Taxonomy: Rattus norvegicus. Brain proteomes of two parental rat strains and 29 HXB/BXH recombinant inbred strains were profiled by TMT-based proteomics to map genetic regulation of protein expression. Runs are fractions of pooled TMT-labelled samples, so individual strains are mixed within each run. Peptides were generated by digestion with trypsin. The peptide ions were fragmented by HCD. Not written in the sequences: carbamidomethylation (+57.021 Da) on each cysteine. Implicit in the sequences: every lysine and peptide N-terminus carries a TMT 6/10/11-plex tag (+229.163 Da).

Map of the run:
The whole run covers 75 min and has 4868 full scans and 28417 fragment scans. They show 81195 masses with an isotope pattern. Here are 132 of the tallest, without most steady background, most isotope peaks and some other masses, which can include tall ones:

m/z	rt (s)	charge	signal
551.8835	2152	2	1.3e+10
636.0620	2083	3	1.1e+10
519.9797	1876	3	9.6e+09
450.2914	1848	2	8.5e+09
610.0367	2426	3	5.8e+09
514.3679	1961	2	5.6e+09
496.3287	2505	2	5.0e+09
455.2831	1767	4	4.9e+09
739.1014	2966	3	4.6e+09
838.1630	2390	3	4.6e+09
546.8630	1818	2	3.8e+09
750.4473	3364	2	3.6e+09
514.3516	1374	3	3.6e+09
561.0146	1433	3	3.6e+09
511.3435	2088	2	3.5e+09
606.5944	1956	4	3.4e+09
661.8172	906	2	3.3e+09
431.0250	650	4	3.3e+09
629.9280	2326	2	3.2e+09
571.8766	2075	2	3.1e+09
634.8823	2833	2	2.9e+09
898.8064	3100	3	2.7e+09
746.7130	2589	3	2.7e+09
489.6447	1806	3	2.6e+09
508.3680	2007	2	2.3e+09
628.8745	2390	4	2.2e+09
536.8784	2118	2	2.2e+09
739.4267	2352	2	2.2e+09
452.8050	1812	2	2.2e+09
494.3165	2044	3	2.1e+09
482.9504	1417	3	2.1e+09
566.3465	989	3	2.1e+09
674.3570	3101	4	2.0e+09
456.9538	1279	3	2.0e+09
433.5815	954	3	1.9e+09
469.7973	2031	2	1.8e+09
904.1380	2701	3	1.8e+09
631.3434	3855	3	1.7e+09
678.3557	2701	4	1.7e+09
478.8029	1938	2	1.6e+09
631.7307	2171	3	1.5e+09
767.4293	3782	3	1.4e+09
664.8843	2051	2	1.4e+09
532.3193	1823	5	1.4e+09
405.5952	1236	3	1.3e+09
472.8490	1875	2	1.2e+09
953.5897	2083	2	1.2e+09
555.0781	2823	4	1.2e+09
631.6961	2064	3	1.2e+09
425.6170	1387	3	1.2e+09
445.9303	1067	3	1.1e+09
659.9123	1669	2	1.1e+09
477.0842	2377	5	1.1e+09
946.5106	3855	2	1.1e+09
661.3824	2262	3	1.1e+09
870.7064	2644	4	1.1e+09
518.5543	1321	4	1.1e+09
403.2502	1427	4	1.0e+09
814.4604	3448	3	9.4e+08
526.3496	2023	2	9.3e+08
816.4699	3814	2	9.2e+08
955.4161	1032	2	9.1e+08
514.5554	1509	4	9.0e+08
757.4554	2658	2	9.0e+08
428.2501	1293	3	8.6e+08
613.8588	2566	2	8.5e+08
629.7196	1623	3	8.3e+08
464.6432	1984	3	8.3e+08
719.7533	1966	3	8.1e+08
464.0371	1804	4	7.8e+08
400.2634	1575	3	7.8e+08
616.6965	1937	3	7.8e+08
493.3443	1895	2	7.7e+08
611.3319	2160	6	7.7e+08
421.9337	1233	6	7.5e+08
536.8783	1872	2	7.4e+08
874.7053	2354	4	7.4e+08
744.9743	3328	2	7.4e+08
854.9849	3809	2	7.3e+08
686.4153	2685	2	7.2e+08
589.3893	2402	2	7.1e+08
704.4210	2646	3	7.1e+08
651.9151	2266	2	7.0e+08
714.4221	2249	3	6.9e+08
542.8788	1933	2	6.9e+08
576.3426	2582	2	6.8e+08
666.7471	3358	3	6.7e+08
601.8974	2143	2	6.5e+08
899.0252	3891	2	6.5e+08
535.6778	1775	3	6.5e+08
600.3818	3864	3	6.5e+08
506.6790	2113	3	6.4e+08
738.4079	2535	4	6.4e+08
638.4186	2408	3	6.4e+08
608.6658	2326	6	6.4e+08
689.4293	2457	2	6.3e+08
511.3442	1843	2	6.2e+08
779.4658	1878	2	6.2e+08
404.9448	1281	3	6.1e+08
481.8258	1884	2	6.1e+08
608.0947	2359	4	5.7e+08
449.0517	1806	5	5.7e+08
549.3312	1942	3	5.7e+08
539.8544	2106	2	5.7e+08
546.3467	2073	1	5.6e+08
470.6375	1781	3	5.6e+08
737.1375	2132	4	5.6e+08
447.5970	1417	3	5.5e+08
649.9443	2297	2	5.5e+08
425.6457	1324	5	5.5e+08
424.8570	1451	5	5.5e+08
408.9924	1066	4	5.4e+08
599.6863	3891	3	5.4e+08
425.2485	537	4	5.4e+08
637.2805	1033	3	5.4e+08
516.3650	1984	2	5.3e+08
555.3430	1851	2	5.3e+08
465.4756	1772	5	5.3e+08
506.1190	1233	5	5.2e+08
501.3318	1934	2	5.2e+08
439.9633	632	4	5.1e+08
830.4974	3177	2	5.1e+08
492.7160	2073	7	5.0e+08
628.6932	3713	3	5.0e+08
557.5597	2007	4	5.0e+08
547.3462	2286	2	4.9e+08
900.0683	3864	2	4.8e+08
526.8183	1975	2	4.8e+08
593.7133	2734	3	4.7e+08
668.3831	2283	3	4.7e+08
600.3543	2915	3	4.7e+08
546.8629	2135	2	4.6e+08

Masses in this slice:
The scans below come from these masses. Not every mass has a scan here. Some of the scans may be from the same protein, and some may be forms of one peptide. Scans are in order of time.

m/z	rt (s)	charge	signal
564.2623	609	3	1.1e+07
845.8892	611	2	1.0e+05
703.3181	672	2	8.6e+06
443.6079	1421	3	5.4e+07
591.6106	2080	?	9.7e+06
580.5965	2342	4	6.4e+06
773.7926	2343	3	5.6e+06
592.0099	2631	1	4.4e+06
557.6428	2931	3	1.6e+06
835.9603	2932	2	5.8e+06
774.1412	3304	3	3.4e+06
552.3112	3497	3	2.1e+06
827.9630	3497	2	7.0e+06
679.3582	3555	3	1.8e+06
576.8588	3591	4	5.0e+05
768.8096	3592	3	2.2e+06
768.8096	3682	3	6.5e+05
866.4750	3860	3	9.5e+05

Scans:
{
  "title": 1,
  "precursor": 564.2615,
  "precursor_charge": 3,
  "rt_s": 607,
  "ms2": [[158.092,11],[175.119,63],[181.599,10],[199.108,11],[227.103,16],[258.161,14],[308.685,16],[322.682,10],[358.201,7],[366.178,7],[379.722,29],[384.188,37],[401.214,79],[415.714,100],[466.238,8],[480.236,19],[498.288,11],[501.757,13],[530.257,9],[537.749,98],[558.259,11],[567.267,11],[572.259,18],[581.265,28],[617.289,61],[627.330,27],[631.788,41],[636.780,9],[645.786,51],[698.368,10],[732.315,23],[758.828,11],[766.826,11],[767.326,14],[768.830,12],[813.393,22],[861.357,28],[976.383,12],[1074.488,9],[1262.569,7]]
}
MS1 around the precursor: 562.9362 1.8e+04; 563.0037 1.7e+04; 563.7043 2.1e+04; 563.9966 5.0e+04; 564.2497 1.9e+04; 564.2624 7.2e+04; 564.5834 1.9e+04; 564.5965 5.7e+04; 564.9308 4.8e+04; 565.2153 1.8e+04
Labelled peaks:
* 415.714 = b(5)²⁺
* 537.749 = b(7)²⁺
* 401.214 = y(3)
* 175.119 = y(1)
* 617.289 = y(5)
* 645.786 = b(9)²⁺
* 384.188 = y(3)-NH3
* 861.357 = y(7)
* 581.265 = b(8)²⁺
* 627.330 = b(3)-NH3
* 732.315 = y(6)
* 813.393 = b(5)-NH3
* 480.236 = b(6)²⁺
* 572.259 = b(8)-H2O²⁺
* 227.103 = int. EP
* 258.161 = b(2)²⁺
* 976.383 = y(8)
* 498.288 = b(2)-NH3
* 758.828 = b(11)²⁺
* 158.092 = y(1)-NH3
* 558.259 = precursor-H2O³⁺
* 199.108 = int. EP-CO
* 322.682 = b(3)²⁺
* 698.368 = b(4)-NH3
* 636.780 = b(9)-H2O²⁺
* 1074.488 = b(7)
* 530.257 = y(4)
* 358.201 = b(4)²⁺
Sequences that fit:
1) EREADEDSEPER | 99%
Source protein: Ubiquitin carboxyl-terminal hydrolase 39 (Usp39, A0A9K3Y7X0)

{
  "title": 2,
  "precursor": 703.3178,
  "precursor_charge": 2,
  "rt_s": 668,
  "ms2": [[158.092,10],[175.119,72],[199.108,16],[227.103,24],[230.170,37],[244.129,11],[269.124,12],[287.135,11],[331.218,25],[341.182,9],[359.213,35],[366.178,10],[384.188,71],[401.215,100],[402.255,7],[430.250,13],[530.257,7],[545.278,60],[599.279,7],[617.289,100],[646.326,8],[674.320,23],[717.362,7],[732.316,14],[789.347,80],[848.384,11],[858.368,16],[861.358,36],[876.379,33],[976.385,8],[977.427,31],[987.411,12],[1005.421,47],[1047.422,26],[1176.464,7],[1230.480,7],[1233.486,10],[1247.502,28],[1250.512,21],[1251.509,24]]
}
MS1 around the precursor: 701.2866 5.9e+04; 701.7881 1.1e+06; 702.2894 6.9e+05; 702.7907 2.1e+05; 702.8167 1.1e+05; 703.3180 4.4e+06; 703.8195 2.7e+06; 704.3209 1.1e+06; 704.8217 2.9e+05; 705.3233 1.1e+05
Relative to scan 1, this peptide measures about 285.14 Da lighter. Recurring here: scan 1's y(1), y(3), y(4), y(5), y(6), y(7) and y(8). Moved by the same mass: scan 1's b(7) to 789.347 (b(5) here).
Labelled peaks:
* 617.289 = y(5)
* 401.215 = y(3)
* 789.347 = b(5)
* 175.119 = y(1)
* 384.188 = y(3)-NH3
* 545.278 = b(3)
* 1005.421 = b(7)
* 230.170 = cleaved tag
* 861.358 = y(7)
* 359.213 = b(1)
* 876.379 = b(6)
* 977.427 = a(7)
* 1047.422 = y(9)
* 331.218 = a(1)
* 227.103 = int. EP
* 674.320 = b(4)
* 858.368 = b(6)-H2O
* 199.108 = int. EP-CO
* 732.316 = y(6)
* 430.250 = b(2)
* 987.411 = b(7)-H2O
* 287.135 = y(2)-NH3
* 848.384 = a(6)
* 158.092 = y(1)-NH3
* 646.326 = a(4)
* 976.385 = y(8)
* 402.255 = a(2)
* 599.279 = y(5)-H2O
* 530.257 = y(4)
Sequences that fit:
1) EADEDSEPER | 99%
Source protein: Ubiquitin carboxyl-terminal hydrolase 39 (Usp39, A0A9K3Y7X0)

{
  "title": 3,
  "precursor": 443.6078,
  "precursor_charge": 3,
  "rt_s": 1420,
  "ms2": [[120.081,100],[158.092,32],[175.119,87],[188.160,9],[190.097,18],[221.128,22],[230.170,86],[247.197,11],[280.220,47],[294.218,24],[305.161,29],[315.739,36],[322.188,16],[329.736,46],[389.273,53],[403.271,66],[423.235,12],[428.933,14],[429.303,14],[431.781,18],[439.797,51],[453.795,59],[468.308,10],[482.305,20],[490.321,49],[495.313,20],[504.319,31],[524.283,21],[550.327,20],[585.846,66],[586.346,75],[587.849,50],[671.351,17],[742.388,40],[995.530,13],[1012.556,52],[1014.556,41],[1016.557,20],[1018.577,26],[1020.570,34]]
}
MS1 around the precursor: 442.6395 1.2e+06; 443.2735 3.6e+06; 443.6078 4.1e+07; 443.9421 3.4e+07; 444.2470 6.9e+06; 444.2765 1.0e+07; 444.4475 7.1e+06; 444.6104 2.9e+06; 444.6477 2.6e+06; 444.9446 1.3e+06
Labelled peaks:
* 120.081 = Imm-F
* 175.119 = y(1)
* 230.170 = cleaved tag
* 403.271 = b(3)²⁺
* 453.795 = b(4)²⁺
* 329.736 = b(2)²⁺
* 742.388 = y(6)
* 158.092 = y(1)-NH3
* 504.319 = b(5)²⁺
* 305.161 = y(2)-NH3
* 294.218 = b(1)²⁺
* 524.283 = y(4)
* 495.313 = b(5)-H2O²⁺
* 671.351 = y(5)
* 322.188 = y(2)
* 423.235 = y(3)
Sequences that fit:
1) KAFTTFR | 99%
Source protein: Inositol 1,4,5-trisphosphate-gated calcium channel ITPR1 (Itpr1, P29994)

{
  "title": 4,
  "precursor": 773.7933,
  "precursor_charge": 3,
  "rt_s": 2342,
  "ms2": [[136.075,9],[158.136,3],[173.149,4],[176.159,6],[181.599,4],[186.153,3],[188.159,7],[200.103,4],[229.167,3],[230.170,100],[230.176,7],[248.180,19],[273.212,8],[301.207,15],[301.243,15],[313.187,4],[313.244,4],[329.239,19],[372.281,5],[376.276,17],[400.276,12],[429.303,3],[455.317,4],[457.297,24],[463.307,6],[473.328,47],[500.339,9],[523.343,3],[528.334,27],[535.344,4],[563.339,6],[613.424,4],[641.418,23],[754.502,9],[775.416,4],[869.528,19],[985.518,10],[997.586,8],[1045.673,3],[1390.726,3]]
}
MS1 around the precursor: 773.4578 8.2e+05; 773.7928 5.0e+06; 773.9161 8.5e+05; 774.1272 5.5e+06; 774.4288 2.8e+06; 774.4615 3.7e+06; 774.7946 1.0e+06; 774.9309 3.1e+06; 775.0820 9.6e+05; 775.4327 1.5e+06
Labelled peaks:
* 230.170 = cleaved tag
* 473.328 = y(2)
* 528.334 = b(3)
* 457.297 = b(2)
* 641.418 = b(4)
* 869.528 = b(6)
* 329.239 = b(1)
* 376.276 = y(1)
* 301.243 = a(1)
* 136.075 = Imm-Y
* 754.502 = b(5)
* 500.339 = a(3)
* 997.586 = b(7)
* 455.317 = y(2)-H2O
* 200.103 = int. QA
* 613.424 = a(4)
* 313.187 = int. QAL
* 523.343 = y(5)²⁺
* 429.303 = a(2)
* 1045.673 = y(5)
Sequences that fit:
1) VQALLDQYNSQKPK | 99%
Source protein: Catalase (Cat, P04762)

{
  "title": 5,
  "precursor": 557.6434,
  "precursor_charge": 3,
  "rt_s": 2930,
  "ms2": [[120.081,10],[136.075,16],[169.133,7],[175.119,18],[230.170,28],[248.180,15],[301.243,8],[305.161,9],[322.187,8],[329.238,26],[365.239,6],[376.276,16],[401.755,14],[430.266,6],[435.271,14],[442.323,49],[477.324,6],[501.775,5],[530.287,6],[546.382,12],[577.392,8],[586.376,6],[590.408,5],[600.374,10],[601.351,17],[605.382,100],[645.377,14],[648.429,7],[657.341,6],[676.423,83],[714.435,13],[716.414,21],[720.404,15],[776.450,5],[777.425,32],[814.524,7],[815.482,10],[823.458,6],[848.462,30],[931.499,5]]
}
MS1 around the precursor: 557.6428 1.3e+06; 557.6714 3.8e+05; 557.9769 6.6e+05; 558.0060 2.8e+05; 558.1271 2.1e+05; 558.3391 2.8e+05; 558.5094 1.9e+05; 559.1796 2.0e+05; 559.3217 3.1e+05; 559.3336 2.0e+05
Labelled peaks:
* 605.382 = b(3)
* 676.423 = b(4)
* 442.323 = b(2)
* 777.425 = y(7)
* 848.462 = y(8)
* 230.170 = cleaved tag
* 329.238 = b(1)
* 175.119 = y(1)
* 136.075 = Imm-Y
* 720.404 = y(6)
* 435.271 = y(3)
* 120.081 = Imm-F
* 305.161 = y(2)-NH3
* 301.243 = a(1)
* 577.392 = a(3)
* 322.187 = y(2)
* 648.429 = a(4)
* 823.458 = b(5)
* 931.499 = y(9)-CH4SO
Sequences that fit:
1) VIYAM(ox)AGDGLLFR | 99%
Source protein: Solute carrier family 7, member 14 (Slc7a14, D3ZSU3)

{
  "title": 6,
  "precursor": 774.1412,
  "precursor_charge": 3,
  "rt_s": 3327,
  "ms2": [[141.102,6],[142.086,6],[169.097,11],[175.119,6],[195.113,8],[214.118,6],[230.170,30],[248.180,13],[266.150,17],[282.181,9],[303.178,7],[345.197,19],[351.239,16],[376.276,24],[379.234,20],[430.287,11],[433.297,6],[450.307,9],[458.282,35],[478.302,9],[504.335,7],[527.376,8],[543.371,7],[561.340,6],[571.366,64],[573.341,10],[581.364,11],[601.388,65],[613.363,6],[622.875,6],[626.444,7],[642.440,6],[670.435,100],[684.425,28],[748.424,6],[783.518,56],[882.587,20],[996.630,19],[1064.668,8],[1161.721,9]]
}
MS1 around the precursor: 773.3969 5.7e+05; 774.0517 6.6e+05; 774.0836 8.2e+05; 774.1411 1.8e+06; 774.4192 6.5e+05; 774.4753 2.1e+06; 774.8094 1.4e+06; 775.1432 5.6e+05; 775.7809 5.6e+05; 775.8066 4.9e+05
Labelled peaks:
* 670.435 = b(4)
* 601.388 = y(3)
* 571.366 = b(3)
* 783.518 = b(5)
* 458.282 = b(2)
* 230.170 = cleaved tag
* 684.425 = y(4)-CH4SO
* 376.276 = y(1)
* 379.234 = int. PPAI
* 882.587 = b(6)
* 345.197 = b(1)
* 996.630 = b(7)
* 266.150 = int. PPA
* 169.097 = int. PA
* 430.287 = a(2)
* 581.364 = y(9)-CH4SO²⁺
* 1161.721 = y(9)-CH4SO
* 282.181 = int. PAI
* 478.302 = int. PPAIV
* 1064.668 = y(8)-CH4SO
* 195.113 = int. PP
* 504.335 = y(2)
* 543.371 = a(3)
* 214.118 = int. VN
* 613.363 = y(9)²⁺
* 642.440 = a(4)
* 141.102 = int. PA-CO
* 748.424 = y(4)
Sequences that fit:
1) DIIVIVNVPPAIVM(ox)PQK | 99%
Source protein: Neural cell adhesion molecule 2 (Ncam2, A0ABK0LEM6)

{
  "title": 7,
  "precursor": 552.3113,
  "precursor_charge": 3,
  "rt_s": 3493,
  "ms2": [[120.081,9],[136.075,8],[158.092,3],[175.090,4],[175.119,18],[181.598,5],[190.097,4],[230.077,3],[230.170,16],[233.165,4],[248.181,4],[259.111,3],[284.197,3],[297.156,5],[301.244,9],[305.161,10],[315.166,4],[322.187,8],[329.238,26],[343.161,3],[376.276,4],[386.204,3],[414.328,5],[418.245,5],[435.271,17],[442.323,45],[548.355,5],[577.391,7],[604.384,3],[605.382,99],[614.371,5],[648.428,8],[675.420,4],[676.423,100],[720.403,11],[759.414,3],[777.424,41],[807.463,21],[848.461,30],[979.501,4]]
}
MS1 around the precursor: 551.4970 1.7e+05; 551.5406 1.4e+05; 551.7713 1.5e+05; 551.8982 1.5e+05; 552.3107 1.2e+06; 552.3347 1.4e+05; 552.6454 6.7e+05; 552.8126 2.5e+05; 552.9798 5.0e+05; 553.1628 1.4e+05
Relative to scan 5, this peptide measures about 16.00 Da lighter. Shared peaks include scan 5's b(3), b(4), y(1), y(2), y(3), y(6), y(7) and y(8). Shifted by that mass: scan 5's b(5) to 807.463.
Labelled peaks:
* 676.423 = b(4)
* 605.382 = b(3)
* 442.323 = b(2)
* 777.424 = y(7)
* 848.461 = y(8)
* 329.238 = b(1)
* 807.463 = b(5)
* 175.119 = y(1)
* 435.271 = y(3)
* 230.170 = cleaved tag
* 720.403 = y(6)
* 305.161 = y(2)-NH3
* 120.081 = Imm-F
* 301.244 = a(1)
* 136.075 = Imm-Y
* 322.187 = y(2)
* 648.428 = a(4)
* 577.391 = a(3)
* 414.328 = a(2)
* 418.245 = y(3)-NH3
* 548.355 = y(4)
* 979.501 = y(9)
* 158.092 = y(1)-NH3
* 343.161 = int. GDGL
* 759.414 = y(7)-H2O
* 230.077 = int. GDG
* 284.197 = int. GLL
Sequences that fit:
1) VIYAMAGDGLLFR | 99%
Source protein: Solute carrier family 7, member 14 (Slc7a14, D3ZSU3)

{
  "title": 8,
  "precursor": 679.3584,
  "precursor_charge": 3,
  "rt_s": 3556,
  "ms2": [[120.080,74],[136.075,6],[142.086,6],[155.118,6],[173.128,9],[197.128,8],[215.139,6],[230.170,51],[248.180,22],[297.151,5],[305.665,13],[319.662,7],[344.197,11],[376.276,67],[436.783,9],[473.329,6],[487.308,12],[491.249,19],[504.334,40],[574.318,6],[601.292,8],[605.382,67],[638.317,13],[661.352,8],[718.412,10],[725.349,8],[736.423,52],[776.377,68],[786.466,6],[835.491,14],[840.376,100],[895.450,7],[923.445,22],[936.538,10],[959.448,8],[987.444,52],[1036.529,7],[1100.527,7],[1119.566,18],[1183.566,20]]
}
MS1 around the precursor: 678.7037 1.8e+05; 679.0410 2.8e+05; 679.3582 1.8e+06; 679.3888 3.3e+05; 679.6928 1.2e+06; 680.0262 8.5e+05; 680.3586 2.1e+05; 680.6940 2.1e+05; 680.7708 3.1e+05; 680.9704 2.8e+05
Labelled peaks:
* 840.376 = b(5)
* 120.080 = Imm-F
* 776.377 = b(5)-CH4SO
* 376.276 = y(1)
* 605.382 = y(3)
* 736.423 = y(4)
* 987.444 = b(6)
* 230.170 = cleaved tag
* 504.334 = y(2)
* 923.445 = b(6)-CH4SO
* 1183.566 = b(8)-H2O
* 491.249 = b(2)
* 835.491 = y(5)
* 638.317 = b(3)
* 487.308 = y(2)-NH3
* 936.538 = y(6)
* 718.412 = y(4)-H2O
* 725.349 = b(4)
* 661.352 = b(4)-CH4SO
* 197.128 = int. LT-H2O
* 959.448 = a(6)
* 1036.529 = b(7)-CH4SO
* 1100.527 = b(7)
* 215.139 = int. LT
* 574.318 = b(3)-CH4SO
Sequences that fit:
1) M(ox)NFSDFLTVMTQK | 99%
Source protein: Centrin 2 (Cetn2, G3V9W0)

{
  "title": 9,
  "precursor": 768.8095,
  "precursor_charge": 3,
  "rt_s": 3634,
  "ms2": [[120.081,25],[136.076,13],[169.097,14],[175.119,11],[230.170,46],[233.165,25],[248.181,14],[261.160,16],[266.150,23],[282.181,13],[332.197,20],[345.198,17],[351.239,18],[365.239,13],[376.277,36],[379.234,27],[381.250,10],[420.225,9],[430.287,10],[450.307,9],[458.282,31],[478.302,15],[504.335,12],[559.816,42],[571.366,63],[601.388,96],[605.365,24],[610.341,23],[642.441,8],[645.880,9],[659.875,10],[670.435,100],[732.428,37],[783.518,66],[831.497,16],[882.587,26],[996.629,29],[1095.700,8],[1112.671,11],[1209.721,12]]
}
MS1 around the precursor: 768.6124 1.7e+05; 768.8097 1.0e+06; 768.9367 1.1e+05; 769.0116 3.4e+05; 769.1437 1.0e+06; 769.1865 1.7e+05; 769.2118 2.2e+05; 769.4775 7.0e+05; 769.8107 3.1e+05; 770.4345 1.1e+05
Relative to scan 6, the neutral mass is about 16.00 Da lighter. The peaks in common include scan 6's b(3), b(4), b(5), b(6), b(7), y(1), y(2) and y(3). Moved by the same mass, divided by the ion's charge: scan 6's y(4) to 732.428, y(9)²⁺ to 605.365.
Labelled peaks:
* 670.435 = b(4)
* 601.388 = y(3)
* 783.518 = b(5)
* 571.366 = b(3)
* 230.170 = cleaved tag
* 732.428 = y(4)
* 376.277 = y(1)
* 458.282 = b(2)
* 996.629 = b(7)
* 379.234 = int. PPAI
* 882.587 = b(6)
* 605.365 = y(9)²⁺
* 266.150 = int. PPA
* 345.198 = b(1)
* 831.497 = y(5)
* 478.302 = int. PPAIV
* 169.097 = int. PA
* 282.181 = int. PAI
* 504.335 = y(2)
* 1209.721 = y(9)
* 1112.671 = y(8)
* 430.287 = a(2)
* 381.250 = int. PAIV
* 642.441 = a(4)
* 1095.700 = b(8)
Sequences that fit:
1) DIIVIVNVPPAIVMPQK | 99%
Source protein: Neural cell adhesion molecule 2 (Ncam2, A0ABK0LEM6)

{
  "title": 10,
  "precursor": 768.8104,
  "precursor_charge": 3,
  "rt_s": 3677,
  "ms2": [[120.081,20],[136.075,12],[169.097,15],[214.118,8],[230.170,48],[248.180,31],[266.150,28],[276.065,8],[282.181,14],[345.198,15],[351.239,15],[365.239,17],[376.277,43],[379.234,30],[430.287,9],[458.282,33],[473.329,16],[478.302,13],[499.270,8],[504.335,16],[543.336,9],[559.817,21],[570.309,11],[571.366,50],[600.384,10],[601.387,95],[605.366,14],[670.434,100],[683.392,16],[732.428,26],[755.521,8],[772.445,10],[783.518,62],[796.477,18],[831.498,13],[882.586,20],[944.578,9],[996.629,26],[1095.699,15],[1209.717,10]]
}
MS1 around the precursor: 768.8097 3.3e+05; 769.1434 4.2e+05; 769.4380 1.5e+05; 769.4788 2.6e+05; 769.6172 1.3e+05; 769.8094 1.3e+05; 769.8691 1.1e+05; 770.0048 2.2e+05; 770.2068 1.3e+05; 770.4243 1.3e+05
Same precursor as scan 9. Recurring here: scan 9's b(8), y(1), y(2), y(3), y(4), y(5), y(9) and y(9)²⁺.
Labelled peaks:
* 670.434 = b(4)
* 601.387 = y(3)
* 783.518 = b(5)
* 571.366 = b(3)
* 230.170 = cleaved tag
* 376.277 = y(1)
* 458.282 = b(2)
* 379.234 = int. PPAI
* 266.150 = int. PPA
* 732.428 = y(4)
* 996.629 = b(7)
* 882.586 = b(6)
* 504.335 = y(2)
* 169.097 = int. PA
* 1095.699 = b(8)
* 345.198 = b(1)
* 605.366 = y(9)²⁺
* 282.181 = int. PAI
* 831.498 = y(5)
* 478.302 = int. PPAIV
* 1209.717 = y(9)
* 430.287 = a(2)
* 944.578 = y(6)
* 214.118 = int. VN
* 755.521 = a(5)
Sequences that fit:
1) DIIVIVNVPPAIVMPQK | 99%
Source protein: Neural cell adhesion molecule 2 (Ncam2, A0ABK0LEM6)

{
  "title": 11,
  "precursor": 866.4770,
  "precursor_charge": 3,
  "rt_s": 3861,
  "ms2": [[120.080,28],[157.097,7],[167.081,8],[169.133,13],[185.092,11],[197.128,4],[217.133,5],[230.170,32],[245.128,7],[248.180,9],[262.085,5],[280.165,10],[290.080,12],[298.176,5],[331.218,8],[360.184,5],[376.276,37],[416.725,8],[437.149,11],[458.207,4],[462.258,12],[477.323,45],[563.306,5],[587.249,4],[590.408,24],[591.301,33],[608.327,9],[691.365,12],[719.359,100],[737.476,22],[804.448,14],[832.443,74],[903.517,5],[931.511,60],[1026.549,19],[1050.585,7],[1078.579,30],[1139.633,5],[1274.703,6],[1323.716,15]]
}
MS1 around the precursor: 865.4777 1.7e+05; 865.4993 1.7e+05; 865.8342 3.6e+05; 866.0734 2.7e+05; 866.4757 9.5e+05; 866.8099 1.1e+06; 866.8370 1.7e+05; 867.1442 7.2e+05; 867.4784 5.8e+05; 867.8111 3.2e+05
Labelled peaks:
* 719.359 = b(4)
* 832.443 = b(5)
* 931.511 = b(6)
* 477.323 = y(2)
* 376.276 = y(1)
* 591.301 = b(3)
* 230.170 = cleaved tag
* 1078.579 = b(7)
* 120.080 = Imm-F
* 590.408 = y(3)
* 737.476 = y(4)
* 1026.549 = y(6)
* 1323.716 = y(9)
* 804.448 = a(5)
* 169.133 = int. PV-CO
* 462.258 = b(2)
* 691.365 = a(4)
* 290.080 = int. CE
* 437.149 = int. CEF
* 185.092 = int. PS
* 280.165 = int. PSI-H2O
* 331.218 = b(1)
* 167.081 = int. PS-H2O
* 157.097 = int. PS-CO
* 1050.585 = a(7)
* 245.128 = int. FP
* 1274.703 = b(9)
* 903.517 = a(6)
* 217.133 = int. FP-CO
* 1139.633 = y(7)
* 563.306 = a(3)
* 262.085 = int. CE-CO
* 298.176 = int. PSI
* 197.128 = int. PV
* 587.249 = int. PSICE
* 458.207 = int. PSIC
Sequences that fit:
1) TMEQIVFPVPSICEFLTK | 99%
Source protein: Inositol 1,4,5-trisphosphate-gated calcium channel ITPR1 (Itpr1, P29994)

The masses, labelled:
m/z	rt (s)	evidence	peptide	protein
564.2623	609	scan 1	EREADEDSEPER	Usp39
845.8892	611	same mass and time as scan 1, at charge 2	EREADEDSEPER	Usp39
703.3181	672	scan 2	EADEDSEPER	Usp39
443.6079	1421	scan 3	KAFTTFR	Itpr1
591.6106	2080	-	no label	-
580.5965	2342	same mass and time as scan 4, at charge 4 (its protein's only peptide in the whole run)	VQALLDQYNSQKPK	Cat (rests on one peptide)
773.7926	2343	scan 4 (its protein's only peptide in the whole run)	VQALLDQYNSQKPK	Cat (rests on one peptide)
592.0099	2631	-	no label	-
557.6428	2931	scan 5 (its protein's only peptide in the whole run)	VIYAM(ox)AGDGLLFR	Slc7a14 (rests on one peptide)
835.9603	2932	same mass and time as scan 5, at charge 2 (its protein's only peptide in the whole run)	VIYAM(ox)AGDGLLFR	Slc7a14 (rests on one peptide)
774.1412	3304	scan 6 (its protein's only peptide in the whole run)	DIIVIVNVPPAIVM(ox)PQK	Ncam2 (rests on one peptide)
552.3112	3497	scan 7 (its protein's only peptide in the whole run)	VIYAMAGDGLLFR	Slc7a14 (rests on one peptide)
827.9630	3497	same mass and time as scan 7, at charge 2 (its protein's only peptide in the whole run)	VIYAMAGDGLLFR	Slc7a14 (rests on one peptide)
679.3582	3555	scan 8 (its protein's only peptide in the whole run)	M(ox)NFSDFLTVMTQK	Cetn2 (rests on one peptide)
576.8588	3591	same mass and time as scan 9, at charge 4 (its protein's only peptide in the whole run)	DIIVIVNVPPAIVMPQK	Ncam2 (rests on one peptide)
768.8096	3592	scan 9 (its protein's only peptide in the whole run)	DIIVIVNVPPAIVMPQK	Ncam2 (rests on one peptide)
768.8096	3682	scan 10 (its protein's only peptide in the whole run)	DIIVIVNVPPAIVMPQK	Ncam2 (rests on one peptide)
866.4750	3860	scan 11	TMEQIVFPVPSICEFLTK	Itpr1

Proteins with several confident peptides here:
- Scans 1 and 2: 2 peptides of Ubiquitin carboxyl-terminal hydrolase 39 (Usp39, A0A9K3Y7X0). These scans cover residues 74-85 of its 564 residues.
- Scans 3 and 11: 2 peptides of Inositol 1,4,5-trisphosphate-gated calcium channel ITPR1 (Itpr1, P29994). These scans cover residues 1925-1931 and 2204-2221 of its 2750 residues.